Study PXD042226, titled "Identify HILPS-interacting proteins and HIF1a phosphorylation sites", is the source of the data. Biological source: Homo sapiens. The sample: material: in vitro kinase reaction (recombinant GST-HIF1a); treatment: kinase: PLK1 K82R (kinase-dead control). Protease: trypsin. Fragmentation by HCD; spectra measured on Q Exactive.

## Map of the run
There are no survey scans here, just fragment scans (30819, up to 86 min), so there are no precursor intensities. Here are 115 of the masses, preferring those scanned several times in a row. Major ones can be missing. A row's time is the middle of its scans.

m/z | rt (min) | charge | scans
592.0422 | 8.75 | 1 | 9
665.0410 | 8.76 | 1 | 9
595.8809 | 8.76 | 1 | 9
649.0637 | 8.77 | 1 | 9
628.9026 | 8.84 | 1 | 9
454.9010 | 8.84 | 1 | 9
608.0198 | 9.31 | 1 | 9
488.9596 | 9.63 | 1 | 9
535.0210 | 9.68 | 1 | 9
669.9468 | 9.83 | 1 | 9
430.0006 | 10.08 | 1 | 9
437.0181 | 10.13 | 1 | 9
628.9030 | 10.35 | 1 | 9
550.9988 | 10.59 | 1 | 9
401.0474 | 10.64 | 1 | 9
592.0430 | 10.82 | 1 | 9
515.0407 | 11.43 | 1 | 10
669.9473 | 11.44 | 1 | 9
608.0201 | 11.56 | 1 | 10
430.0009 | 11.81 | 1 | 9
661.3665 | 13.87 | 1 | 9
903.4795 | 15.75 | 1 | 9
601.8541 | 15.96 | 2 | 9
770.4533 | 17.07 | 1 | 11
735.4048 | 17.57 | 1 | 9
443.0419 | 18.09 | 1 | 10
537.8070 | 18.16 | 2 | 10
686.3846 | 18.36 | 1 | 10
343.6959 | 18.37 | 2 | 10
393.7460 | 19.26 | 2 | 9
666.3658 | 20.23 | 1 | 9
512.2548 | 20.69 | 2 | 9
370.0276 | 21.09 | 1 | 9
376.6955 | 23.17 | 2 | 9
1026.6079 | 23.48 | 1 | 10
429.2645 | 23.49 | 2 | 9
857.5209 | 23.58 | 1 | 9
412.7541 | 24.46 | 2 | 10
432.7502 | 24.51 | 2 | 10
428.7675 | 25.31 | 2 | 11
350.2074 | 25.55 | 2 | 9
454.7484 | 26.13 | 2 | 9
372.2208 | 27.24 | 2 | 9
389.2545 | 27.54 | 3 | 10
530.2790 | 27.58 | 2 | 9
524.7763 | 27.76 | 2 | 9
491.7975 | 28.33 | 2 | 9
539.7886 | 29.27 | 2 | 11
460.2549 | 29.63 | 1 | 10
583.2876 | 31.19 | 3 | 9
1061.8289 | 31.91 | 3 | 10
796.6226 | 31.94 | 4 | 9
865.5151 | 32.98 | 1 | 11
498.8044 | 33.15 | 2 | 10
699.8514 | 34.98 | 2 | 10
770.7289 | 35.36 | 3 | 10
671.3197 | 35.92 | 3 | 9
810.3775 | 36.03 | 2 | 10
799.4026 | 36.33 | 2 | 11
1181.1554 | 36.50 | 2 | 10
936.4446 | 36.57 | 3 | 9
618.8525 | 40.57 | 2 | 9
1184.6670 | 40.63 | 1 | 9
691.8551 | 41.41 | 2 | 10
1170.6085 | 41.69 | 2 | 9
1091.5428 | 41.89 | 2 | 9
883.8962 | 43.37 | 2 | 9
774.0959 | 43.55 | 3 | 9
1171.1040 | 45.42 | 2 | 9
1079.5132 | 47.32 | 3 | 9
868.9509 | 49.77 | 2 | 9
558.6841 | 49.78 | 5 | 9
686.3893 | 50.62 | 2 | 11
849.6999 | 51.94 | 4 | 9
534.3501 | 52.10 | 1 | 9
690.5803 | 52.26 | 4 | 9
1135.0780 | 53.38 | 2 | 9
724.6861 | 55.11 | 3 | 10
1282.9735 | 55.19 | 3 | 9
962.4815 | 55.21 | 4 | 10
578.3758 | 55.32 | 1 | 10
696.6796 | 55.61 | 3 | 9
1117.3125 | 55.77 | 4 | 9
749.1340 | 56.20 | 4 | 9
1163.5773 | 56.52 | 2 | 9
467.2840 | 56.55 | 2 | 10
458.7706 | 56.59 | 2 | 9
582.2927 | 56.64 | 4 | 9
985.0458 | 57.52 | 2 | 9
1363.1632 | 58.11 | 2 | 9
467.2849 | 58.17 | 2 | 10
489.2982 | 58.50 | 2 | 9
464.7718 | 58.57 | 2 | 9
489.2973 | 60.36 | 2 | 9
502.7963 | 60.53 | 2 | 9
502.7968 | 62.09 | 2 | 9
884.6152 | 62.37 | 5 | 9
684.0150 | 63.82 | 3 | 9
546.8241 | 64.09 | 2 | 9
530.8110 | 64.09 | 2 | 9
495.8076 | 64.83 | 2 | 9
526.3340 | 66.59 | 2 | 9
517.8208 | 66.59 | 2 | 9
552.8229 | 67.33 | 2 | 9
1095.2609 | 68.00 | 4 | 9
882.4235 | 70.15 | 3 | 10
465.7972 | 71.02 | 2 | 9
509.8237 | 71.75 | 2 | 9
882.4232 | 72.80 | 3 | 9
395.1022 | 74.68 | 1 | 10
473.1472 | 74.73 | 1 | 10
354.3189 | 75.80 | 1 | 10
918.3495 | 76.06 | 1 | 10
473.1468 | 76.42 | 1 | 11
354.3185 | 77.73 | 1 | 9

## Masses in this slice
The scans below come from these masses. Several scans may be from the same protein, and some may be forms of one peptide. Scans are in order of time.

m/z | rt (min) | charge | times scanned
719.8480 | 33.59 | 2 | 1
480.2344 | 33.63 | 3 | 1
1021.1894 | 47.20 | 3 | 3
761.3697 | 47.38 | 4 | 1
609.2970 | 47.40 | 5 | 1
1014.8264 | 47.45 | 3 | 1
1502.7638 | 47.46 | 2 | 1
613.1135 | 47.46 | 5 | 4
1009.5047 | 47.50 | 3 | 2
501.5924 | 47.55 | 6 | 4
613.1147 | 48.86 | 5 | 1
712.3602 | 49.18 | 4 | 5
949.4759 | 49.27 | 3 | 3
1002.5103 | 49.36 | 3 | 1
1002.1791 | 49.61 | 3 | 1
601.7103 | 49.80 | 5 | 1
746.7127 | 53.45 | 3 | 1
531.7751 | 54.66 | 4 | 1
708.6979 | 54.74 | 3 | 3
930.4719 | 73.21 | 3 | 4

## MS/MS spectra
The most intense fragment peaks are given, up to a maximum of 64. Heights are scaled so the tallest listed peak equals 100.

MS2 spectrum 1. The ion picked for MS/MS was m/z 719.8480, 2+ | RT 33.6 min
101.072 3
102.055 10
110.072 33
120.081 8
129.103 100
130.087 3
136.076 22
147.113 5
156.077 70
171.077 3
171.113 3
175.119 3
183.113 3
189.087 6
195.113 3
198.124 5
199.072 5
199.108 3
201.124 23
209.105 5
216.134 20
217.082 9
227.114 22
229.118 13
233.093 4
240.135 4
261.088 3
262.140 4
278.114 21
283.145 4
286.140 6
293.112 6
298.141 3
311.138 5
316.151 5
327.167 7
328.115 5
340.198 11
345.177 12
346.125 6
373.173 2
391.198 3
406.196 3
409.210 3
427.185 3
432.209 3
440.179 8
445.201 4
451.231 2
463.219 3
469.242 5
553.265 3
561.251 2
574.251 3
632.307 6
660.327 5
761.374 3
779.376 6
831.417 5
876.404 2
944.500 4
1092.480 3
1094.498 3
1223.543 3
Annotated peaks:
* 102.055 = imm E
* 110.072 = imm H
* 120.081 = imm F
* 136.076 = imm Y
* 156.077 = y(1)
* 189.087 = int. ES-CO
* 198.124 = b(2)-H2O
* 199.072 = int. ES-H2O
* 199.108 = b(2)-NH3
* 201.124 = int. EV-CO
* 209.105 = y(2)-H2O
* 216.134 = b(2)
* 217.082 = int. ES
* 227.114 = y(2)
* 229.118 = int. EV
* 283.145 = int. FY-CO
* 293.112 = int. YE
* 298.141 = int. SEV-H2O
* 311.138 = int. FY
* 316.151 = int. SEV
* 327.167 = b(3)-H2O
* 328.115 = int. ESE-H2O
* 340.198 = y(3)
* 345.177 = b(3)
* 346.125 = int. ESE
* 406.196 = int. YEL
* 432.209 = b(4)
* 440.179 = int. FYE
* 451.231 = y(4)-H2O
* 463.219 = int. SEVF
* 469.242 = y(4)
* 553.265 = int. FYEL
* 561.251 = b(5)
* 632.307 = y(5)
* 660.327 = b(6)
* 779.376 = y(6)
First choice: SKESEVFYELAH
Certainty: confident, 99%
Source protein: Hypoxia-inducible factor 1-alpha (HIF1A, Q16665)

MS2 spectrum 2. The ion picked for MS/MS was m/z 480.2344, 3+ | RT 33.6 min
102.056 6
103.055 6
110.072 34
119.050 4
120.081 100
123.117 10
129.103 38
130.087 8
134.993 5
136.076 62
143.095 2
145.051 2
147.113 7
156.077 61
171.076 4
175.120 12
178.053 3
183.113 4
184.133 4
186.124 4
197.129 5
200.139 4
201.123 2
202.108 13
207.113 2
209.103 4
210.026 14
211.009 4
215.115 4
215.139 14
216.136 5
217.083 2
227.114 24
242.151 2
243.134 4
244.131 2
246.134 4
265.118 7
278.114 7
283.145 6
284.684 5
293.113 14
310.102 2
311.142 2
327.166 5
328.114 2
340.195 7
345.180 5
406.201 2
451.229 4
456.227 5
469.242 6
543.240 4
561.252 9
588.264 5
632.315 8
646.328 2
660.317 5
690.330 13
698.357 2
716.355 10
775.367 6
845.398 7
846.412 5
The same neutral mass as scan 1, in a different charge state and at about the same time. Shared peaks include scan 1's b(3), b(5), b(6), y(1), y(2), y(3), y(4) and y(5).
Annotated peaks:
* 102.056 = imm E
* 110.072 = imm H
* 120.081 = imm F
* 136.076 = imm Y
* 156.077 = y(1)
* 209.103 = y(2)-H2O
* 215.139 = int. EL-CO
* 216.136 = b(2)
* 217.083 = int. ES
* 227.114 = y(2)
* 243.134 = int. EL
* 265.118 = int. YE-CO
* 283.145 = int. FY-CO
* 293.113 = int. YE
* 311.142 = int. FY
* 327.166 = b(3)-H2O
* 340.195 = y(3)
* 345.180 = b(3)
* 406.201 = int. YEL
* 451.229 = y(4)-H2O
* 469.242 = y(4)
* 543.240 = b(5)-H2O
* 561.252 = b(5)
* 632.315 = y(5)
* 660.317 = b(6)
First choice: SKESEVFYELAH
Certainty: confident, 99%
Source protein: Hypoxia-inducible factor 1-alpha (HIF1A, Q16665)

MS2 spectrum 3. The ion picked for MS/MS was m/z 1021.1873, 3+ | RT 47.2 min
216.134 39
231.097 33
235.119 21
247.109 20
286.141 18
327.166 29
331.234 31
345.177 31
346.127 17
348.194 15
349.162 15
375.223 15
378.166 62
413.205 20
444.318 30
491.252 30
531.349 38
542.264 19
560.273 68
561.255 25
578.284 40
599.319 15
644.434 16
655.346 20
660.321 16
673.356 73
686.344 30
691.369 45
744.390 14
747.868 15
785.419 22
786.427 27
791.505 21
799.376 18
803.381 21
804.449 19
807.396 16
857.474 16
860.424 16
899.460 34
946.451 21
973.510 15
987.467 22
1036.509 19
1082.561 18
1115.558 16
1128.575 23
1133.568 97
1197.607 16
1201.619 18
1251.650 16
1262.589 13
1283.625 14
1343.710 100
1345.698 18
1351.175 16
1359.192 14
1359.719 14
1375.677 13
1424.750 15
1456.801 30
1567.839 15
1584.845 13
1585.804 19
Against scan 1, the neutral mass is about 1622.86 Da heavier. The peaks in common include that scan's b(2), b(3), b(5) and b(6).
Annotated peaks:
* 216.134 = b(2)
* 327.166 = b(3)-H2O
* 345.177 = b(3)
* 346.127 = int. ESE
* 349.162 = int. PHN
* 375.223 = y(3)
* 561.255 = b(5)
* 599.319 = y(5)
* 660.321 = b(6)
* 686.344 = y(6)
* 785.419 = y(7)
* 803.381 = b(13)^2
* 807.396 = b(7)
* 899.460 = y(8)
* 973.510 = y(17)-NH3^2
* 1036.509 = y(9)
* 1115.558 = y(10)-H2O
* 1133.568 = y(10)
* 1201.619 = y(20)^2
* 1283.625 = b(11)
* 1343.710 = y(12)
* 1359.192 = y(23)^2
* 1456.801 = y(13)
* 1567.839 = y(14)-NH3
* 1584.845 = y(14)
First choice: SKESEVFYELAH(cam)QLPLPHNVSSHLDK
Certainty: likely, 80%
Close rivals: SKESEVFYE(cam)LAHQLPLPHNVSSHLDK (unlikely, 5%)
Localization is not certain.
Source protein: Hypoxia-inducible factor 1-alpha (HIF1A, Q16665)

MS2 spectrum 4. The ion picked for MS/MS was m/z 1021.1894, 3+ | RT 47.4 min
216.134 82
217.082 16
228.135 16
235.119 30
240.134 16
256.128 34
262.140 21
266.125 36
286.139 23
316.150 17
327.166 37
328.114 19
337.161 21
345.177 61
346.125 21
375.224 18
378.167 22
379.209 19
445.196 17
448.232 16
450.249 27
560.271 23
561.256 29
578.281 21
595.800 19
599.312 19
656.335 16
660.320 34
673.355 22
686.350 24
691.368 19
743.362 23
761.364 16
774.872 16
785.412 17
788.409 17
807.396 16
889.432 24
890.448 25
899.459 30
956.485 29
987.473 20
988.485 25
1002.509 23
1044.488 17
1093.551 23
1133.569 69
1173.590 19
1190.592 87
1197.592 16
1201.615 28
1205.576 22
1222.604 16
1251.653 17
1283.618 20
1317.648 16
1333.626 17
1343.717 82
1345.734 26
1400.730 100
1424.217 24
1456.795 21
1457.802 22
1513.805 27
Relative to scan 1, this peptide measures about 1622.86 Da heavier. Recurring here: that scan's b(2), b(3), b(5) and b(6).
Annotated peaks:
* 216.134 = b(2)
* 217.082 = int. ES
* 262.140 = y(2)
* 266.125 = int. HQ
* 316.150 = int. SEV
* 327.166 = b(3)-H2O
* 328.114 = int. ESE-H2O
* 337.161 = int. AHQ
* 345.177 = b(3)
* 346.125 = int. ESE
* 375.224 = y(3)
* 379.209 = int. HQL
* 445.196 = int. ESEV
* 450.249 = int. LAHQ
* 561.256 = b(5)
* 595.800 = y(10)^2
* 599.312 = y(5)
* 660.320 = b(6)
* 686.350 = y(6)
* 774.872 = b(13)^2
* 785.412 = y(7)
* 807.396 = b(7)
* 899.459 = y(8)
* 1190.592 = y(10)
* 1201.615 = y(20)^2
* 1283.618 = b(11)
* 1400.730 = y(12)
* 1513.805 = y(13)
First choice: SKESEVFYELAHQLPLPH(cam)NVSSHLDK
Certainty: likely, 70%
Source protein: Hypoxia-inducible factor 1-alpha (HIF1A, Q16665), if the peptide is right

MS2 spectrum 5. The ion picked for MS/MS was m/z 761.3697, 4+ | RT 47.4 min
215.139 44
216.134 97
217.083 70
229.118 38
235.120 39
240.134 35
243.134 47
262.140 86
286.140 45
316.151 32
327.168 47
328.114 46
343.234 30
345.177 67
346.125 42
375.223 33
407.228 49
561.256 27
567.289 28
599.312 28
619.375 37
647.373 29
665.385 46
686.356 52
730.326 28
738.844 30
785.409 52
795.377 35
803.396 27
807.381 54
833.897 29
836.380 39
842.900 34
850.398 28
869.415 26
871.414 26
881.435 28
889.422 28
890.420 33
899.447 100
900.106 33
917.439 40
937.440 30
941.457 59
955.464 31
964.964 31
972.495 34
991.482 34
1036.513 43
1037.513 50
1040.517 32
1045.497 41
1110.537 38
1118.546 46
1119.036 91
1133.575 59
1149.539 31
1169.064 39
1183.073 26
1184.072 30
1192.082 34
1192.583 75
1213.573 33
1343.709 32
Relative to scan 1, the neutral mass is about 1603.77 Da heavier. The peaks in common include scan 1's b(2), b(3) and b(5).
Annotated peaks:
* 216.134 = b(2)
* 262.140 = y(2)
* 316.151 = int. SEV
* 327.168 = b(3)-H2O
* 328.114 = int. ESE-H2O
* 345.177 = b(3)
* 346.125 = int. ESE
* 375.223 = y(3)
* 561.256 = b(5)
* 567.289 = y(10)^2
* 599.312 = y(5)
* 686.356 = y(6)
* 785.409 = y(7)
* 807.381 = b(7)
* 850.398 = b(14)^2
* 881.435 = y(8)-H2O
* 899.447 = y(8)
* 900.106 = y(23)^3
* 955.464 = b(16)^2
* 1036.513 = y(9)
* 1037.513 = y(9) 13C
* 1118.546 = y(19)^2
* 1133.575 = y(10)
* 1183.073 = y(20)-H2O^2
* 1192.082 = y(20)^2
* 1192.583 = y(20)^2 13C
* 1213.573 = b(21)-H2O^2
* 1343.709 = y(12)
First choice: SKESEVFYELAHQLPLPHNVSSHLDK with a calcium ion in place of two protons (+37.947 Da); the site is not settled
Certainty: probable, 90%
Source protein: Hypoxia-inducible factor 1-alpha (HIF1A, Q16665)

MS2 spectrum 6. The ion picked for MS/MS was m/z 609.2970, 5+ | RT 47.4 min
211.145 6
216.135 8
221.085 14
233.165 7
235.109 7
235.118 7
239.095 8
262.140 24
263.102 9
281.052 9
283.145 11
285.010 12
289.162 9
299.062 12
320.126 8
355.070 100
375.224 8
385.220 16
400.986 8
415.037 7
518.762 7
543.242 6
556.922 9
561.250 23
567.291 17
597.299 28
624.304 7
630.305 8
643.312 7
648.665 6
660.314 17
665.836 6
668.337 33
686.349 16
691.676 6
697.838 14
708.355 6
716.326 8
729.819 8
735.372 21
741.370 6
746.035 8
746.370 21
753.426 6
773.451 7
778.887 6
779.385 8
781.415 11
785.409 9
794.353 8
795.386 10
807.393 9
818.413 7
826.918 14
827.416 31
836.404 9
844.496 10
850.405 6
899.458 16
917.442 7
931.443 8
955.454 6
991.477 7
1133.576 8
The same neutral mass as scan 5, in a different charge state and at about the same time. The peaks in common include scan 5's b(16)^2, y(2), y(3), y(6), y(7), y(8), y(10) and y(10)^2.
Annotated peaks:
* 216.135 = b(2)
* 262.140 = y(2)
* 375.224 = y(3)
* 518.762 = y(9)^2
* 543.242 = b(5)-H2O
* 561.250 = b(5)
* 567.291 = y(10)^2
* 660.314 = b(6)
* 668.337 = y(6)-H2O
* 686.349 = y(6)
* 691.676 = y(18)^3
* 729.819 = b(12)^2
* 746.035 = y(19)^3
* 785.409 = y(7)
* 807.393 = b(7)
* 899.458 = y(8)
* 955.454 = b(16)^2
* 1133.576 = y(10)
First choice: SKESEVFYELAHQLPLPHNVSSHLDK and a calcium ion in place of two protons (+37.947 Da), position not fixed by the fragments
Certainty: probable, 90%
Source protein: Hypoxia-inducible factor 1-alpha (HIF1A, Q16665)

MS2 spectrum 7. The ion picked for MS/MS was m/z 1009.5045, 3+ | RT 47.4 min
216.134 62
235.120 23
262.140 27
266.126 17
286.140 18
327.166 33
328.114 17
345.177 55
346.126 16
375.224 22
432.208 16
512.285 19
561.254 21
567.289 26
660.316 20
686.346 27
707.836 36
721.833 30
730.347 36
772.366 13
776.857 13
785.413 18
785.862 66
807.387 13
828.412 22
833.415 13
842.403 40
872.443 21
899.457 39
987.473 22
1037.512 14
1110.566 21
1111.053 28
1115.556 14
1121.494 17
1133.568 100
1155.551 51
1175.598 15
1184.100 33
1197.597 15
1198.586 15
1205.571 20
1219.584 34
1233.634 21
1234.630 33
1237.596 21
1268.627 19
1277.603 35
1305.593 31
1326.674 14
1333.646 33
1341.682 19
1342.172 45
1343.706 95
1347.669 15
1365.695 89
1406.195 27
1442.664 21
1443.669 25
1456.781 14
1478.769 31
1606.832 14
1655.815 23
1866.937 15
Compared with scan 6, this peptide measures about 15.96 Da lighter. The peaks in common include scan 6's b(7), y(2), y(3), y(6), y(7), y(8), y(10) and y(10)^2. Moved by the same mass, divided by the ion's charge: scan 6's b(12)^2 to 721.833.
Annotated peaks:
* 216.134 = b(2)
* 235.120 = int. PH
* 262.140 = y(2)
* 266.126 = int. HQ
* 327.166 = b(3)-H2O
* 328.114 = int. ESE-H2O
* 345.177 = b(3)
* 346.126 = int. ESE
* 375.224 = y(3)
* 432.208 = b(4)
* 512.285 = y(4)
* 561.254 = b(5)
* 567.289 = y(10)^2
* 660.316 = b(6)
* 686.346 = y(6)
* 721.833 = b(12)^2
* 776.857 = b(13)-H2O^2
* 785.413 = y(7)
* 785.862 = b(13)^2
* 807.387 = b(7)
* 842.403 = b(14)^2
* 899.457 = y(8)
* 987.473 = b(17)-NH3^2
* 1110.566 = y(19)^2
* 1115.556 = y(10)-H2O
* 1133.568 = y(10)
* 1175.598 = y(20)-NH3^2
* 1184.100 = y(20)^2
* 1233.634 = y(21)^2
* 1277.603 = a(11)
* 1305.593 = b(11)
* 1326.674 = y(12)-NH3
* 1341.682 = y(23)^2
* 1343.706 = y(12)
* 1406.195 = y(24)^2
* 1442.664 = b(12)
* 1443.669 = b(12) 13C
* 1456.781 = y(13)
First choice: SKESEVFYELAHQLPLPHNVSSHLDK + a sodium ion in place of a proton (+21.982 Da) (site open)
Certainty: probable, 90%
Source protein: Hypoxia-inducible factor 1-alpha (HIF1A, Q16665)

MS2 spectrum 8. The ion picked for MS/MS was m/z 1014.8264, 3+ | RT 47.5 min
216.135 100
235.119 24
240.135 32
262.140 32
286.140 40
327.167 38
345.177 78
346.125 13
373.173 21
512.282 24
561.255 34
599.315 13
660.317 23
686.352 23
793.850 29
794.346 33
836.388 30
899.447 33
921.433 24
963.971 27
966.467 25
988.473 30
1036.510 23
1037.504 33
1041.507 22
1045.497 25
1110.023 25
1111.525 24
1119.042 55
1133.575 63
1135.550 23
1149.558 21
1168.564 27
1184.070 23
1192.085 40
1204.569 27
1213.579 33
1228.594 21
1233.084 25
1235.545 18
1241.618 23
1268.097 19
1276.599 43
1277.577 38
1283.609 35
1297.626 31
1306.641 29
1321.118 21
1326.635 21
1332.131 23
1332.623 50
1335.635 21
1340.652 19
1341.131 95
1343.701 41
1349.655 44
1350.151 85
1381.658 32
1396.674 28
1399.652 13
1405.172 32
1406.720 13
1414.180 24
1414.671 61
The same neutral mass as scan 5, in a different charge state and at about the same time. Recurring here: that scan's y(2), y(5), y(6), y(8), y(9), y(10), y(12) and y(20)^2.
Annotated peaks:
* 216.135 = b(2)
* 235.119 = int. PH
* 262.140 = y(2)
* 327.167 = b(3)-H2O
* 345.177 = b(3)
* 346.125 = int. ESE
* 512.282 = y(4)
* 561.255 = b(5)
* 599.315 = y(5)
* 660.317 = b(6)
* 686.352 = y(6)
* 793.850 = b(13)^2
* 794.346 = b(13)^2 13C
* 899.447 = y(8)
* 1036.510 = y(9)
* 1110.023 = y(19)-NH3^2
* 1133.575 = y(10)
* 1192.085 = y(20)^2
* 1213.579 = b(21)-H2O^2
* 1233.084 = y(21)-NH3^2
* 1241.618 = y(21)^2
* 1297.626 = y(22)-NH3^2
* 1340.652 = y(23)-H2O^2
* 1341.131 = y(23)-NH3^2
* 1343.701 = y(12)
* 1349.655 = y(23)^2
* 1350.151 = y(23)^2 13C
* 1405.172 = y(24)-H2O^2
* 1414.180 = y(24)^2
* 1414.671 = y(24)^2 13C
First choice: SKESEVFYELAHQLPLPHNVSSHLDK and a calcium ion in place of two protons (+37.947 Da), position not fixed by the fragments
Certainty: probable, 90%
Source protein: Hypoxia-inducible factor 1-alpha (HIF1A, Q16665)

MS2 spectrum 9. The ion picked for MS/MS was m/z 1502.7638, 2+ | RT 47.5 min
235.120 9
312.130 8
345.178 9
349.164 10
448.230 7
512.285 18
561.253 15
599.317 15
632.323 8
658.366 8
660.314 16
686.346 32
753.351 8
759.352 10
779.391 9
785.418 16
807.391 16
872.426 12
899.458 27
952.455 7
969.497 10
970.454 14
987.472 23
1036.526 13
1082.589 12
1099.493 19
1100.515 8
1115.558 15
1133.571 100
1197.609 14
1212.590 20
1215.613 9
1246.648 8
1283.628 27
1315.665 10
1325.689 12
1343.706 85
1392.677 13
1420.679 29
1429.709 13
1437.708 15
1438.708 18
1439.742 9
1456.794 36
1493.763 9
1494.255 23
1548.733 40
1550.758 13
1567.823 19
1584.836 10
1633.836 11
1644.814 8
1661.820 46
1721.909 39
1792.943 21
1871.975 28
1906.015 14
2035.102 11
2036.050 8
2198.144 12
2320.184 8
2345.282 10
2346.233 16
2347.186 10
Compared with scan 7, the neutral mass is about 21.98 Da lighter. Shared peaks include scan 7's b(7), y(4), y(6), y(7), y(8), y(10), y(12) and y(13). Moved by the same mass: that scan's b(11) to 1283.628, b(12) to 1420.679.
Annotated peaks:
* 235.120 = int. PH
* 312.130 = int. SSH
* 345.178 = b(3)
* 349.164 = int. PHN
* 448.230 = int. PHNV
* 512.285 = y(4)
* 561.253 = b(5)
* 599.317 = y(5)
* 632.323 = a(6)
* 658.366 = int. PLPHNV
* 660.314 = b(6)
* 686.346 = y(6)
* 779.391 = a(7)
* 785.418 = y(7)
* 807.391 = b(7)
* 899.458 = y(8)
* 952.455 = b(8)-H2O
* 970.454 = b(8)
* 1036.526 = y(9)
* 1099.493 = b(9)
* 1115.558 = y(10)-H2O
* 1133.571 = y(10)
* 1212.590 = b(10)
* 1246.648 = y(11)
* 1283.628 = b(11)
* 1315.665 = b(23)^2
* 1325.689 = y(12)-H2O
* 1343.706 = y(12)
* 1392.677 = a(12)
* 1420.679 = b(12)
* 1429.709 = b(25)^2
* 1456.794 = y(13)
* 1493.763 = prec-H2O^2
* 1494.255 = prec-NH3^2
* 1548.733 = b(13)
* 1567.823 = y(14)-NH3
* 1584.836 = y(14)
* 1633.836 = a(14)
* 1644.814 = b(14)-NH3
* 1661.820 = b(14)
* 1721.909 = y(15)
* 1792.943 = y(16)
* 1871.975 = b(16)
* 1906.015 = y(17)
* 2035.102 = y(18)
* 2198.144 = y(19)
First choice: SKESEVFYELAHQLPLPHNVSSHLDK
Certainty: confident, 98%
Source protein: Hypoxia-inducible factor 1-alpha (HIF1A, Q16665)

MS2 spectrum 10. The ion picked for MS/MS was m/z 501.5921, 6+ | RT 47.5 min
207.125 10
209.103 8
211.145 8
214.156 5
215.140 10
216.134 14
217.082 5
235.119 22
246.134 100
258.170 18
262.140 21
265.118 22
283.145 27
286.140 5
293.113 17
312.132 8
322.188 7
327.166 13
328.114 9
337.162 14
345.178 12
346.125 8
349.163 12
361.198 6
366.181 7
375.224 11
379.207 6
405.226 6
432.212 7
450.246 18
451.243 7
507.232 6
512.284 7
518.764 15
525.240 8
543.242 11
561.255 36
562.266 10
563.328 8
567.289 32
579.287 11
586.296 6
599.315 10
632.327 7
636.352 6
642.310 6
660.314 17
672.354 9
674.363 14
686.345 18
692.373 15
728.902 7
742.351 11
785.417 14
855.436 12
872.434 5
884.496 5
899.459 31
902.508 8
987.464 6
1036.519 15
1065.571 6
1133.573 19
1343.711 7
Same neutral mass as scan 9, in a different charge state and at about the same time. The peaks in common include scan 9's y(4), y(5), y(6), y(7), y(8), y(9), y(10) and y(12).
Annotated peaks:
* 216.134 = b(2)
* 262.140 = y(2)
* 312.132 = int. SSH
* 322.188 = int. LAH
* 327.166 = b(3)-H2O
* 328.114 = int. ESE-H2O
* 337.162 = int. AHQ
* 345.178 = b(3)
* 346.125 = int. ESE
* 349.163 = int. PHN
* 366.181 = int. HLD
* 375.224 = y(3)
* 379.207 = int. HQL
* 432.212 = b(4)
* 450.246 = int. LAHQ
* 512.284 = y(4)
* 518.764 = y(9)^2
* 543.242 = b(5)-H2O
* 561.255 = b(5)
* 567.289 = y(10)^2
* 599.315 = y(5)
* 632.327 = a(6)
* 642.310 = b(11)^2
* 660.314 = b(6)
* 672.354 = y(12)^2
* 686.345 = y(6)
* 728.902 = y(13)^2
* 785.417 = y(7)
* 899.459 = y(8)
* 1036.519 = y(9)
* 1133.573 = y(10)
* 1343.711 = y(12)
First choice: SKESEVFYELAHQLPLPHNVSSHLDK
Certainty: confident, 99%
Source protein: Hypoxia-inducible factor 1-alpha (HIF1A, Q16665)

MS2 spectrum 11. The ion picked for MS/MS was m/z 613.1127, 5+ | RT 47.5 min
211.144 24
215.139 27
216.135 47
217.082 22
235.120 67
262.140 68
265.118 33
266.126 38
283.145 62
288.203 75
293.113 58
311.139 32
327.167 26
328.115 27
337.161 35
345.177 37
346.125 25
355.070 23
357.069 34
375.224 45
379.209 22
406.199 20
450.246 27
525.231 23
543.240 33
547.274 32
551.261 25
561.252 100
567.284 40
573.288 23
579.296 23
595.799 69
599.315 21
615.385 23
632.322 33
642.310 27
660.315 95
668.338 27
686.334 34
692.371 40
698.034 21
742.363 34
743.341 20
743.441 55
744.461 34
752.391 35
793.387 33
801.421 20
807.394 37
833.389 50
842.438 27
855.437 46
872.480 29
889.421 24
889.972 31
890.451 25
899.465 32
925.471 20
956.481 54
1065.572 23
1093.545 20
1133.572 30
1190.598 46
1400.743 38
Relative to scan 9, the neutral mass is about 57.01 Da heavier. Recurring here: scan 9's b(3), b(5), b(6), b(7), y(5), y(6) and y(8). Shifted by that mass: scan 9's y(9) to 1093.545, y(10) to 1190.598, y(12) to 1400.743.
Annotated peaks:
* 211.144 = int. LP
* 216.135 = b(2)
* 217.082 = int. ES
* 262.140 = y(2)
* 265.118 = int. YE-CO
* 266.126 = int. HQ
* 283.145 = int. FY-CO
* 293.113 = int. YE
* 311.139 = int. FY
* 327.167 = b(3)-H2O
* 328.115 = int. ESE-H2O
* 337.161 = int. AHQ
* 345.177 = b(3)
* 346.125 = int. ESE
* 375.224 = y(3)
* 379.209 = int. HQL
* 406.199 = int. YEL
* 450.246 = int. LAHQ
* 543.240 = b(5)-H2O
* 547.274 = y(9)^2
* 561.252 = b(5)
* 595.799 = y(10)^2
* 599.315 = y(5)
* 632.322 = a(6)
* 642.310 = b(11)^2
* 660.315 = b(6)
* 668.338 = y(6)-H2O
* 686.334 = y(6)
* 698.034 = y(18)^3
* 752.391 = y(19)^3
* 801.421 = y(20)^3
* 807.394 = b(7)
* 889.972 = y(15)^2
* 899.465 = y(8)
* 925.471 = y(16)^2
* 1093.545 = y(9)
* 1190.598 = y(10)
* 1400.743 = y(12)
First choice: SKESEVFYELAHQLPLPH(cam)NVSSHLDK
Certainty: possible, 55%
Close rivals: SKESEVFYELAHQLPLPHNVSSH(cam)LDK (unlikely, 5%)
Localization is not certain.
Source protein: Hypoxia-inducible factor 1-alpha (HIF1A, Q16665), if the peptide is right

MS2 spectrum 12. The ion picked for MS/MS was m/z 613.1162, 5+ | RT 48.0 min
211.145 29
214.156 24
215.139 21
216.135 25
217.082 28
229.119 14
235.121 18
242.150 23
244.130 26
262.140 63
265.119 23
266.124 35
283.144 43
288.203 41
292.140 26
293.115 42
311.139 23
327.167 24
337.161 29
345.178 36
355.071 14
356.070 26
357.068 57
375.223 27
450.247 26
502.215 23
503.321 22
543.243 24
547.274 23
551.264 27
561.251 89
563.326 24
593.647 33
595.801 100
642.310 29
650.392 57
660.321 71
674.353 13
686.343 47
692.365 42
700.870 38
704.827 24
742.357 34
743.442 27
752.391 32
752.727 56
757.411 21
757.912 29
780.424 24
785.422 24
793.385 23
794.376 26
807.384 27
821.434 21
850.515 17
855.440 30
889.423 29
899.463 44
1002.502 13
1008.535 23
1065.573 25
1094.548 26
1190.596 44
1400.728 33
Compared with scan 9, this peptide measures about 57.03 Da heavier. Shared peaks include scan 9's b(3), b(5), b(6), b(7), y(6), y(7) and y(8). Moved by the same mass: that scan's y(10) to 1190.596, y(12) to 1400.728.
Annotated peaks:
* 211.145 = int. LP
* 214.156 = int. QL-CO
* 216.135 = b(2)
* 217.082 = int. ES
* 229.119 = int. EV
* 242.150 = int. QL
* 244.130 = y(2)-H2O
* 262.140 = y(2)
* 265.119 = int. YE-CO
* 266.124 = int. HQ
* 283.144 = int. FY-CO
* 292.140 = int. PH(cam)
* 293.115 = int. YE
* 311.139 = int. FY
* 327.167 = b(3)-H2O
* 337.161 = int. AHQ
* 345.178 = b(3)
* 375.223 = y(3)
* 450.247 = int. LAHQ
* 543.243 = b(5)-H2O
* 547.274 = y(9)^2
* 561.251 = b(5)
* 593.647 = y(15)^3
* 595.801 = y(10)^2
* 642.310 = b(11)^2
* 660.321 = b(6)
* 686.343 = y(6)
* 692.365 = y(12)-NH3^2
* 700.870 = y(12)^2
* 752.391 = y(19)^3
* 752.727 = y(19)^3 13C
* 757.411 = y(13)^2
* 757.912 = y(13)^2 13C
* 785.422 = y(7)
* 807.384 = b(7)
* 821.434 = y(14)^2
* 899.463 = y(8)
* 1190.596 = y(10)
* 1400.728 = y(12)
First choice: SKESEVFYELAHQLPLPH(cam)NVSSHLDK
Certainty: probable, 90%
Source protein: Hypoxia-inducible factor 1-alpha (HIF1A, Q16665)

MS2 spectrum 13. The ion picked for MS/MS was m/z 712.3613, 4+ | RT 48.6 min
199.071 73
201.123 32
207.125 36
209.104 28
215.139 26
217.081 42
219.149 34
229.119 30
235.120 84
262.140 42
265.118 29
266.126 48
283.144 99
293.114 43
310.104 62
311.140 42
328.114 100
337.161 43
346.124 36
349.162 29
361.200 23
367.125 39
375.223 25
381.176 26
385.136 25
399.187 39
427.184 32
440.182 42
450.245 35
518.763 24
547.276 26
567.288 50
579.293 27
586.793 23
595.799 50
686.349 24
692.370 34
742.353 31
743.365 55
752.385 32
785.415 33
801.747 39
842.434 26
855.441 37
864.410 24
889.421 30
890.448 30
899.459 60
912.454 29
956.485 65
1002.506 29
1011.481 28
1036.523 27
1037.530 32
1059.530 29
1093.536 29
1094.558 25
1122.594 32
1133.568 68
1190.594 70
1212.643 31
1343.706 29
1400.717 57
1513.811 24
Annotated peaks:
* 199.071 = b(2)-H2O
* 217.081 = b(2)
* 262.140 = y(2)
* 328.114 = b(3)-H2O
* 337.161 = int. AHQ
* 346.124 = b(3)
* 375.223 = y(3)
* 427.184 = b(4)-H2O
* 440.182 = int. FYE
* 450.245 = int. LAHQ
* 547.276 = y(9)^2
* 586.793 = y(10)-H2O^2
* 595.799 = y(10)^2
* 686.349 = y(6)
* 752.385 = y(19)^3
* 785.415 = y(7)
* 899.459 = y(8)
* 1093.536 = y(9)
* 1190.594 = y(10)
* 1400.717 = y(12)
* 1513.811 = y(13)
First choice: ESEVFYELAHQLPLPH(cam)NVSSHLDK
Certainty: unlikely, 20%
Close rivals: ESEVFYELAHQLPLPHNVSSH(cam)LDK (unlikely, 20%); ESEVFYELAH(cam)QLPLPHNVSSHLDK (unlikely, 15%); ESEVFYE(cam)LAHQLPLPHNVSSHLDK (unlikely, 10%)
Localization is not certain.
Source protein: Hypoxia-inducible factor 1-alpha (HIF1A, Q16665), if the peptide is right

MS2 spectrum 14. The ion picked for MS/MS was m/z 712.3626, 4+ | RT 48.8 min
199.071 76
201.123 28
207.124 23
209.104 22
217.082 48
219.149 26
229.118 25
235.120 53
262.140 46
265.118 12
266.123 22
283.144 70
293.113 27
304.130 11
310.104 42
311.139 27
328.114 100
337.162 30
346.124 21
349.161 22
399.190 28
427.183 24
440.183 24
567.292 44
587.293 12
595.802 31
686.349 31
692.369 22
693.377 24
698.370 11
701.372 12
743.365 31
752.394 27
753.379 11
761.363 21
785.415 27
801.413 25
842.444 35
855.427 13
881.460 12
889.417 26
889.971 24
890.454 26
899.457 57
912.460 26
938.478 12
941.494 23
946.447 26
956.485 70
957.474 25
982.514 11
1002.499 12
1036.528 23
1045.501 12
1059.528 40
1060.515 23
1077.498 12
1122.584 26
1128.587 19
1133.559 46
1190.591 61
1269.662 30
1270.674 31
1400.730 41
Annotated peaks:
* 199.071 = b(2)-H2O
* 217.082 = b(2)
* 262.140 = y(2)
* 328.114 = b(3)-H2O
* 337.162 = int. AHQ
* 346.124 = b(3)
* 427.183 = b(4)-H2O
* 440.183 = int. FYE
* 587.293 = y(10)-NH3^2
* 595.802 = y(10)^2
* 686.349 = y(6)
* 752.394 = y(19)^3
* 785.415 = y(7)
* 801.413 = y(20)^3
* 889.971 = y(15)^2
* 899.457 = y(8)
* 1190.591 = y(10)
* 1400.730 = y(12)
First choice: ESEVFYELAHQLPLPH(cam)NVSSHLDK
Certainty: unlikely, 25%
Source protein: Hypoxia-inducible factor 1-alpha (HIF1A, Q16665), if the peptide is right

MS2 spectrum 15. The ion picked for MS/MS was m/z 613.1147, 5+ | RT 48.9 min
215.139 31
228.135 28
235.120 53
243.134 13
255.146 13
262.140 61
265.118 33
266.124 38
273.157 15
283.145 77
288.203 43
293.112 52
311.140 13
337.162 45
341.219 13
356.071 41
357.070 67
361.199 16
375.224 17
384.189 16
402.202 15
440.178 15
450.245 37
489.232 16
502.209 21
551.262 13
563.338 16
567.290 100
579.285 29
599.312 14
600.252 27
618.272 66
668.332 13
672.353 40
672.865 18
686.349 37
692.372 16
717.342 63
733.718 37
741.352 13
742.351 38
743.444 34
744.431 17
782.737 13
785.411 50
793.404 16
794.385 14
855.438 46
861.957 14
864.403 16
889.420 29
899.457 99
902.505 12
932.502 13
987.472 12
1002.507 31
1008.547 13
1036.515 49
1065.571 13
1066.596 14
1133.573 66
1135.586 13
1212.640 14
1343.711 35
The same precursor as scan 12. A modification may sit on another residue here, which would move the fragments between the two sites. The peaks in common include scan 12's y(2), y(3), y(6), y(7) and y(8).
Annotated peaks:
* 215.139 = int. EL-CO
* 235.120 = int. PH
* 243.134 = int. EL
* 255.146 = b(2)-H2O
* 262.140 = y(2)
* 265.118 = int. YE-CO
* 266.124 = int. HQ
* 273.157 = b(2)
* 283.145 = int. FY-CO
* 293.112 = int. YE
* 311.140 = int. FY
* 337.162 = int. AHQ
* 375.224 = y(3)
* 384.189 = b(3)-H2O
* 402.202 = b(3)
* 450.245 = int. LAHQ
* 489.232 = b(4)
* 567.290 = y(10)^2
* 599.312 = y(5)
* 618.272 = b(5)
* 668.332 = y(6)-H2O
* 672.353 = y(12)^2
* 686.349 = y(6)
* 717.342 = b(6)
* 785.411 = y(7)
* 794.385 = b(13)-H2O^2
* 864.403 = b(7)
* 899.457 = y(8)
* 1036.515 = y(9)
* 1133.573 = y(10)
* 1343.711 = y(12)
First choice: (cam)-SKESEVFYELAHQLPLPHNVSSHLDK
Certainty: likely, 75%
Source protein: Hypoxia-inducible factor 1-alpha (HIF1A, Q16665), if the peptide is right

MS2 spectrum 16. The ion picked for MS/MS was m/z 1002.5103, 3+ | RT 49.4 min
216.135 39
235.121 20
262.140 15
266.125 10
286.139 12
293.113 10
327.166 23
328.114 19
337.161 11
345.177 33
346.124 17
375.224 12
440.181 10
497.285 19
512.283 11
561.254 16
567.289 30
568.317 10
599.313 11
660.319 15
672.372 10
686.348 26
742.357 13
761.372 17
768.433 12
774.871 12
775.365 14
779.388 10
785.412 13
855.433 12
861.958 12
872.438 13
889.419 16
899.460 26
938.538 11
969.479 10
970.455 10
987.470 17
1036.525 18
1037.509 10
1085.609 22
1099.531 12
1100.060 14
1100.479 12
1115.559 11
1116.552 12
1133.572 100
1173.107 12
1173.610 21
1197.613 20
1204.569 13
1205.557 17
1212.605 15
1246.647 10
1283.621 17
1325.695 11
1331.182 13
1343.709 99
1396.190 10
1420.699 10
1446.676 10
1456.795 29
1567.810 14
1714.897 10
Compared with scan 9, this peptide measures about 1.00 Da heavier. Recurring here: scan 9's y(6), y(7), y(8), y(9), y(10), y(11), y(12) and y(13).
Annotated peaks:
* 216.135 = b(2)
* 235.121 = int. PH
* 262.140 = y(2)
* 293.113 = int. YE
* 327.166 = b(3)-H2O
* 328.114 = int. ESE-H2O
* 345.177 = b(3)
* 346.124 = int. ESE
* 375.224 = y(3)
* 440.181 = int. FYE
* 512.283 = y(4)
* 561.254 = b(5)
* 567.289 = y(10)^2
* 599.313 = y(5)
* 660.319 = b(6)
* 686.348 = y(6)
* 775.365 = b(13)^2
* 785.412 = y(7)
* 861.958 = y(15)^2
* 899.460 = y(8)
* 970.455 = b(8)
* 1036.525 = y(9)
* 1100.060 = y(19)^2
* 1115.559 = y(10)-H2O
* 1116.552 = y(10)-NH3
* 1133.572 = y(10)
* 1173.610 = y(20)^2
* 1246.647 = y(11)
* 1283.621 = b(11)
* 1325.695 = y(12)-H2O
* 1331.182 = y(23)^2
* 1343.709 = y(12)
* 1456.795 = y(13)
* 1567.810 = y(14)-H2O
First choice: SKESEVFYELAHQ(deam)LPLPHNVSSHLDK
Certainty: likely, 70%
Close rivals: SKESEVFYELAHQLPLPHNVSSHLDK picked at isotope +1 (unlikely, 30%)
Deamidation and a 13C precursor both add about 1 Da.
Source protein: Hypoxia-inducible factor 1-alpha (HIF1A, Q16665)

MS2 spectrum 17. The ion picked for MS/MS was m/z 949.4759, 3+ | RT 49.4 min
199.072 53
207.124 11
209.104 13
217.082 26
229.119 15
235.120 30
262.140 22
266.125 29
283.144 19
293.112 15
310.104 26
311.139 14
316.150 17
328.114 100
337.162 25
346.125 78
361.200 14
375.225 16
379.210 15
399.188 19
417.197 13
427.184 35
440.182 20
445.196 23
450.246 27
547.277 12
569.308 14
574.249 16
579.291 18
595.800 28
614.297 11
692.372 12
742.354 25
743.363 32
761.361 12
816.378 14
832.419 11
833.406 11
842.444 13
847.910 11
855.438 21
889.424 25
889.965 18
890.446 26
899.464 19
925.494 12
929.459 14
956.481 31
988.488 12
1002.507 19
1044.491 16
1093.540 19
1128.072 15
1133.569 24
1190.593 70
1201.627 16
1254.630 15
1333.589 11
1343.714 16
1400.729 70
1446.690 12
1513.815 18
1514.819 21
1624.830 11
Against scan 12, this peptide measures about 215.14 Da lighter. Shared peaks include scan 12's y(2), y(3), y(9)^2, y(10), y(10)^2 and y(12).
Annotated peaks:
* 199.072 = b(2)-H2O
* 207.124 = int. PH-CO
* 209.104 = int. AH
* 217.082 = b(2)
* 229.119 = int. EV
* 235.120 = int. PH
* 262.140 = y(2)
* 266.125 = int. HQ
* 283.144 = int. FY-CO
* 293.112 = int. YE
* 311.139 = int. FY
* 316.150 = int. SEV
* 328.114 = b(3)-H2O
* 337.162 = int. AHQ
* 346.125 = b(3)
* 375.225 = y(3)
* 379.210 = int. HQL
* 417.197 = a(4)
* 427.184 = b(4)-H2O
* 440.182 = int. FYE
* 445.196 = b(4)
* 450.246 = int. LAHQ
* 547.277 = y(9)^2
* 569.308 = y(4)
* 574.249 = b(5)-H2O
* 595.800 = y(10)^2
* 743.363 = y(6)
* 842.444 = y(7)
* 889.965 = y(15)^2
* 925.494 = y(16)^2
* 956.481 = y(8)
* 1093.540 = y(9)
* 1128.072 = y(19)^2
* 1190.593 = y(10)
* 1201.627 = y(20)^2
* 1400.729 = y(12)
* 1446.690 = b(12)
* 1513.815 = y(13)
* 1514.819 = y(13) 13C
* 1624.830 = y(14)-NH3
First choice: ESEVFYELAHQLPLPHNVSSH(cam)LDK
Certainty: likely, 75%
Source protein: Hypoxia-inducible factor 1-alpha (HIF1A, Q16665), if the peptide is right

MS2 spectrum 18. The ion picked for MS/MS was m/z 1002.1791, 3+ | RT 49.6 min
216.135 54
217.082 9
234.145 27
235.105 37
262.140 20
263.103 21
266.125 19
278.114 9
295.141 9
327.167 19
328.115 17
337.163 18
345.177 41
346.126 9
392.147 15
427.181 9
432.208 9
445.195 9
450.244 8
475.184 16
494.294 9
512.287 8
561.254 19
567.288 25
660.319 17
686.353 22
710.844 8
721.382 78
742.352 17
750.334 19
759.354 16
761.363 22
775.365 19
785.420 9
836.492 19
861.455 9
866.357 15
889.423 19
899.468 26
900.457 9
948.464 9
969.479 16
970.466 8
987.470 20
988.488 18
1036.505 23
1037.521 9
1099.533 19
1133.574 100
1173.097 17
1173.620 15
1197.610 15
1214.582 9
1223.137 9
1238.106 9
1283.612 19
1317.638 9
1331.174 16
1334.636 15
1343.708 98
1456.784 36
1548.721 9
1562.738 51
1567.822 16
The same neutral mass as scan 9, in a different charge state, but 2 min later. Shared peaks include scan 9's y(4), y(6), y(7), y(8), y(9), y(10), y(12) and y(13).
Annotated peaks:
* 216.135 = b(2)
* 217.082 = int. ES
* 262.140 = y(2)
* 266.125 = int. HQ
* 327.167 = b(3)-H2O
* 328.115 = int. ESE-H2O
* 337.163 = int. AHQ
* 345.177 = b(3)
* 346.126 = int. ESE
* 432.208 = b(4)
* 445.195 = int. ESEV
* 450.244 = int. LAHQ
* 512.287 = y(4)
* 561.254 = b(5)
* 567.288 = y(10)^2
* 660.319 = b(6)
* 686.353 = y(6)
* 710.844 = b(12)^2
* 785.420 = y(7)
* 861.455 = y(15)^2
* 899.468 = y(8)
* 970.466 = b(8)
* 1036.505 = y(9)
* 1133.574 = y(10)
* 1173.097 = y(20)^2
* 1238.106 = b(22)-H2O^2
* 1283.612 = b(11)
* 1343.708 = y(12)
* 1456.784 = y(13)
* 1548.721 = b(13)
* 1567.822 = y(14)-NH3
First choice: SKESEVFYELAHQLPLPHNVSSHLDK
Certainty: confident, 99%
Source protein: Hypoxia-inducible factor 1-alpha (HIF1A, Q16665)

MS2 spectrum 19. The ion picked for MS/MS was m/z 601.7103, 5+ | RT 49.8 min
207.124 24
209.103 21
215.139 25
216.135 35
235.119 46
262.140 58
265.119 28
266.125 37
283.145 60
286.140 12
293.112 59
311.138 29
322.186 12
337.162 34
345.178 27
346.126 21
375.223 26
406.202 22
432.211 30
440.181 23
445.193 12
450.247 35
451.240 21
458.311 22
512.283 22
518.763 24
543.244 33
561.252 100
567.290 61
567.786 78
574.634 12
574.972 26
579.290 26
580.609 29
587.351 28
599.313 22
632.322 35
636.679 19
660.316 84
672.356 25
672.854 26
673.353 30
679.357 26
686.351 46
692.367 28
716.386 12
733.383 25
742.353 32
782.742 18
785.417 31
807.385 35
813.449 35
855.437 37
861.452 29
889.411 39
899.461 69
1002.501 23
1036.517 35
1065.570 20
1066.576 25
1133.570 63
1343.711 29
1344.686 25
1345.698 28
The same neutral mass as scan 18, at another charge and at about the same time. The peaks in common include scan 18's y(6), y(7), y(8), y(9), y(10), y(10)^2, y(12) and y(15)^2.
Annotated peaks:
* 207.124 = int. PH-CO
* 209.103 = int. AH
* 216.135 = b(2)
* 235.119 = int. PH
* 262.140 = y(2)
* 265.119 = int. YE-CO
* 266.125 = int. HQ
* 283.145 = int. FY-CO
* 293.112 = int. YE
* 311.138 = int. FY
* 322.186 = int. LAH
* 337.162 = int. AHQ
* 345.178 = b(3)
* 346.126 = int. ESE
* 375.223 = y(3)
* 432.211 = b(4)
* 440.181 = int. FYE
* 445.193 = int. ESEV
* 450.247 = int. LAHQ
* 512.283 = y(4)
* 518.763 = y(9)^2
* 543.244 = b(5)-H2O
* 561.252 = b(5)
* 567.290 = y(10)^2
* 574.634 = y(15)^3
* 599.313 = y(5)
* 632.322 = a(6)
* 660.316 = b(6)
* 672.356 = y(12)^2
* 672.854 = y(12)^2 13C
* 673.353 = y(12)^2 13C2
* 686.351 = y(6)
* 733.383 = y(19)^3
* 785.417 = y(7)
* 807.385 = b(7)
* 861.452 = y(15)^2
* 899.461 = y(8)
* 1036.517 = y(9)
* 1133.570 = y(10)
* 1343.711 = y(12)
First choice: SKESEVFYELAHQLPLPHNVSSHLDK
Certainty: confident, 99%
Source protein: Hypoxia-inducible factor 1-alpha (HIF1A, Q16665)

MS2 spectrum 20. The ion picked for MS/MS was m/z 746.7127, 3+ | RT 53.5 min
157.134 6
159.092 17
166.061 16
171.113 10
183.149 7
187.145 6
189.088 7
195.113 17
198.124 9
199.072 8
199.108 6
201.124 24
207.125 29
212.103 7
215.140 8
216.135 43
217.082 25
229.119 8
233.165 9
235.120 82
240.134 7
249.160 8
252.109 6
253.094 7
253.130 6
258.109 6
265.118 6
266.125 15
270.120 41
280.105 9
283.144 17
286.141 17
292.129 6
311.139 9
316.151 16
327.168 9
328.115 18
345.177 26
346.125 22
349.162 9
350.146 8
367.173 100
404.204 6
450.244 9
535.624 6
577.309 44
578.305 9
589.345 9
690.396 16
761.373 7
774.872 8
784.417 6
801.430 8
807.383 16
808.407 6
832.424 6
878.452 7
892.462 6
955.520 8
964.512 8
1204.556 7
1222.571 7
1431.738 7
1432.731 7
Relative to scan 10, this peptide measures about 766.39 Da lighter. The peaks in common include that scan's b(2) and b(3). Moved by the same mass: scan 10's y(9) to 270.120 (y(2) here), y(10) to 367.173 (y(3) here), y(12) to 577.309 (y(5) here).
Annotated peaks:
* 198.124 = b(2)-H2O
* 199.108 = b(2)-NH3
* 216.135 = b(2)
* 252.109 = y(2)-H2O
* 253.094 = y(2)-NH3
* 270.120 = y(2)
* 316.151 = int. SEV
* 327.168 = b(3)-H2O
* 328.115 = int. ESE-H2O
* 345.177 = b(3)
* 346.125 = int. ESE
* 349.162 = y(3)-H2O
* 350.146 = y(3)-NH3
* 367.173 = y(3)
* 404.204 = b(7)^2
* 450.244 = int. LAHQ
* 577.309 = y(5)
* 690.396 = y(6)
* 774.872 = b(13)^2
* 801.430 = y(7)-NH3
* 807.383 = b(7)
* 955.520 = y(8)
* 1431.738 = y(12)
* 1432.731 = y(12) 13C
First choice: SKESEVFYELAHQLPLPHN
Certainty: probable, 90%
Source protein: Hypoxia-inducible factor 1-alpha (HIF1A, Q16665)

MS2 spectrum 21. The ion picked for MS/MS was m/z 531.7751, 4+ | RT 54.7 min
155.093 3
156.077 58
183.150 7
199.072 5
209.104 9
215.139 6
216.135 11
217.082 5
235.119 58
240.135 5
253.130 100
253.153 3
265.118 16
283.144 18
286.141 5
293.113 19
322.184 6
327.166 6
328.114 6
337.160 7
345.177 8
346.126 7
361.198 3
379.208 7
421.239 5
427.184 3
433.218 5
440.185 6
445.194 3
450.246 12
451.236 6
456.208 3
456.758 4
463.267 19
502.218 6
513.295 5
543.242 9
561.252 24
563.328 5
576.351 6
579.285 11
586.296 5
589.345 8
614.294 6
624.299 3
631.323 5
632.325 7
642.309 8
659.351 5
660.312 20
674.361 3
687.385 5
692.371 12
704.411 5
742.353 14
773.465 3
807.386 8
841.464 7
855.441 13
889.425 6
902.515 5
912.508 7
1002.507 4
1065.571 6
Compared with scan 20, the neutral mass is about 114.04 Da lighter. Shared peaks include scan 20's b(2), b(3) and b(7). Shifted by that mass: that scan's y(2) to 156.077 (y(1) here), y(3) to 253.130 (y(2) here), y(5) to 463.267 (y(4) here), y(6) to 576.351 (y(5) here), y(8) to 841.464 (y(7) here).
Annotated peaks:
* 156.077 = y(1)
* 199.072 = int. ES-H2O
* 209.104 = int. AH
* 216.135 = b(2)
* 217.082 = int. ES
* 235.119 = y(2)-H2O
* 253.130 = y(2)
* 265.118 = int. YE-CO
* 293.113 = int. YE
* 327.166 = b(3)-H2O
* 328.114 = int. ESE-H2O
* 337.160 = int. AHQ
* 345.177 = b(3)
* 346.126 = int. ESE
* 379.208 = int. HQL
* 421.239 = y(7)^2
* 440.185 = int. FYE
* 445.194 = int. ESEV
* 450.246 = int. LAHQ
* 456.758 = y(8)^2
* 463.267 = y(4)
* 513.295 = y(9)^2
* 543.242 = b(5)-H2O
* 561.252 = b(5)
* 576.351 = y(5)
* 642.309 = b(11)^2
* 659.351 = y(11)^2
* 687.385 = y(6)-NH3
* 704.411 = y(6)
* 807.386 = b(7)
* 841.464 = y(7)
* 912.508 = y(8)
First choice: SKESEVFYELAHQLPLPH
Certainty: confident, 99%
Source protein: Hypoxia-inducible factor 1-alpha (HIF1A, Q16665)

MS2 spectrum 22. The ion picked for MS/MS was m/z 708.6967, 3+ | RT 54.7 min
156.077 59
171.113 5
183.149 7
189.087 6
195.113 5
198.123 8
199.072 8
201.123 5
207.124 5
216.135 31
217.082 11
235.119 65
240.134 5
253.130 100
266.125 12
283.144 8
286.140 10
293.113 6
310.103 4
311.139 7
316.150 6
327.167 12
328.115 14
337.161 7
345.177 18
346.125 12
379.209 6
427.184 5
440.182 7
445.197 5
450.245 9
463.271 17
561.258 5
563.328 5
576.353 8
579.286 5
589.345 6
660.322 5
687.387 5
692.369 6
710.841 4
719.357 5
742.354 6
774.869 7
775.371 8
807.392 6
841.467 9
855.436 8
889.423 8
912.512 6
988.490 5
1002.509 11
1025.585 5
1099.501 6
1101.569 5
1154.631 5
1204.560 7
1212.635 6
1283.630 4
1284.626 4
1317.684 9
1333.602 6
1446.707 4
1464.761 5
The same neutral mass as scan 21, at another charge and at about the same time. Recurring here: scan 21's b(5), b(7), y(1), y(2), y(4), y(5), y(7) and y(8).
Annotated peaks:
* 156.077 = y(1)
* 189.087 = int. ES-CO
* 198.123 = b(2)-H2O
* 199.072 = int. ES-H2O
* 216.135 = b(2)
* 217.082 = int. ES
* 235.119 = y(2)-H2O
* 253.130 = y(2)
* 266.125 = int. HQ
* 283.144 = int. FY-CO
* 293.113 = int. YE
* 311.139 = int. FY
* 316.150 = int. SEV
* 327.167 = b(3)-H2O
* 328.115 = int. ESE-H2O
* 337.161 = int. AHQ
* 345.177 = b(3)
* 346.125 = int. ESE
* 379.209 = int. HQL
* 440.182 = int. FYE
* 445.197 = int. ESEV
* 450.245 = int. LAHQ
* 463.271 = y(4)
* 561.258 = b(5)
* 576.353 = y(5)
* 660.322 = b(6)
* 687.387 = y(6)-NH3
* 710.841 = b(12)^2
* 774.869 = b(13)^2
* 775.371 = b(13)^2 13C
* 807.392 = b(7)
* 841.467 = y(7)
* 912.512 = y(8)
* 1025.585 = y(9)
* 1099.501 = b(9)
* 1154.631 = y(10)
* 1283.630 = b(11)
* 1284.626 = b(11) 13C
* 1317.684 = y(11)
* 1464.761 = y(12)
First choice: SKESEVFYELAHQLPLPH
Certainty: confident, 99%
Source protein: Hypoxia-inducible factor 1-alpha (HIF1A, Q16665)

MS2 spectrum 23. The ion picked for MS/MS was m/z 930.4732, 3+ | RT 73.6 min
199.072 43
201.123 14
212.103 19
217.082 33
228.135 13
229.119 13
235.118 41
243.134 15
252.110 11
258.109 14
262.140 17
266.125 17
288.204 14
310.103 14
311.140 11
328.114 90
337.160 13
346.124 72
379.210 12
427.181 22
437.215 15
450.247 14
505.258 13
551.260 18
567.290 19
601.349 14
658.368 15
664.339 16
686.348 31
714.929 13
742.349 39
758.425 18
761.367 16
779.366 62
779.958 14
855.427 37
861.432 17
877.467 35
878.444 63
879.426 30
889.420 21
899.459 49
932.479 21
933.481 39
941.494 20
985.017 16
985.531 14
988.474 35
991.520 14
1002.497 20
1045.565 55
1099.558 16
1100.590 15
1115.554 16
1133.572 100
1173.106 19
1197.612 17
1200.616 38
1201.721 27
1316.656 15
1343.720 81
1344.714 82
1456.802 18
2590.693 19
Relative to scan 10, this peptide measures about 215.11 Da lighter. Recurring here: scan 10's y(2), y(6), y(8), y(10), y(10)^2 and y(12).
Annotated peaks:
* 199.072 = b(2)-H2O
* 217.082 = b(2)
* 262.140 = y(2)
* 328.114 = b(3)-H2O
* 337.160 = int. AHQ
* 346.124 = b(3)
* 379.210 = int. HQL
* 427.181 = b(4)-H2O
* 450.247 = int. LAHQ
* 567.290 = y(10)^2
* 658.368 = int. PLPHNV
* 686.348 = y(6)
* 899.459 = y(8)
* 1115.554 = y(10)-H2O
* 1133.572 = y(10)
* 1173.106 = y(20)^2
* 1343.720 = y(12)
* 1344.714 = y(12) 13C
* 1456.802 = y(13)
First choice: ESEVFYELAHQLPLPHNVSSHLDK
Certainty: probable, 90%
Source protein: Hypoxia-inducible factor 1-alpha (HIF1A, Q16665)

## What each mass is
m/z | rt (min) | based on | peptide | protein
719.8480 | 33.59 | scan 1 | SKESEVFYELAH | HIF1A
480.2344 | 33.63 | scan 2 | SKESEVFYELAH | HIF1A
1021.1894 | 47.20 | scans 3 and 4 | SKESEVFYELAH(cam)QLPLPHNVSSHLDK (site uncertain) | HIF1A
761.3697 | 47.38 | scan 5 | SKESEVFYELAHQLPLPHNVSSHLDK with a calcium ion in place of two protons (+37.947 Da) (unlocalised) | HIF1A
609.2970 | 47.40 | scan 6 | SKESEVFYELAHQLPLPHNVSSHLDK and a calcium ion in place of two protons (+37.947 Da), position not fixed by the fragments | HIF1A
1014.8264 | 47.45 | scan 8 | SKESEVFYELAHQLPLPHNVSSHLDK with a calcium ion in place of two protons (+37.947 Da) (unlocalised) | HIF1A
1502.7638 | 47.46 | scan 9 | SKESEVFYELAHQLPLPHNVSSHLDK | HIF1A
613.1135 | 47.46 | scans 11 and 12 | SKESEVFYELAHQLPLPH(cam)NVSSHLDK | HIF1A
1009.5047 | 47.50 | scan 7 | SKESEVFYELAHQLPLPHNVSSHLDK plus a sodium ion in place of a proton (+21.982 Da), site not determined | HIF1A
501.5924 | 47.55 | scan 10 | SKESEVFYELAHQLPLPHNVSSHLDK | HIF1A
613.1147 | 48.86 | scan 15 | (cam)-SKESEVFYELAHQLPLPHNVSSHLDK (uncertain) | HIF1A, if the peptide is right
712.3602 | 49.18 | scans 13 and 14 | ESEVFYELAHQLPLPH(cam)NVSSHLDK (only a guess) | HIF1A, if the peptide is right
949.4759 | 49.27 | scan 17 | ESEVFYELAHQLPLPHNVSSH(cam)LDK (uncertain) | HIF1A, if the peptide is right
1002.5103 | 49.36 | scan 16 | SKESEVFYELAHQ(deam)LPLPHNVSSHLDK (uncertain) | HIF1A
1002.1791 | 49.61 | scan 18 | SKESEVFYELAHQLPLPHNVSSHLDK | HIF1A
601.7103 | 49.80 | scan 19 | SKESEVFYELAHQLPLPHNVSSHLDK | HIF1A
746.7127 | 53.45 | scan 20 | SKESEVFYELAHQLPLPHN | HIF1A
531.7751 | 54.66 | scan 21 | SKESEVFYELAHQLPLPH | HIF1A
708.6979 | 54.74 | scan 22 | SKESEVFYELAHQLPLPH | HIF1A
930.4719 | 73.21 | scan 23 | ESEVFYELAHQLPLPHNVSSHLDK | HIF1A

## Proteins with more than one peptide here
- Scans 1, 2, 3, 5, 6, 7, 8, 9, 10, 12, 16, 18, 19, 20, 21, 22 and 23: 5 peptides of Hypoxia-inducible factor 1-alpha (HIF1A, Q16665). These scans cover residues 31-56 of its 826 residues. Scans 4, 11, 13, 14, 15 and 17 may belong here too.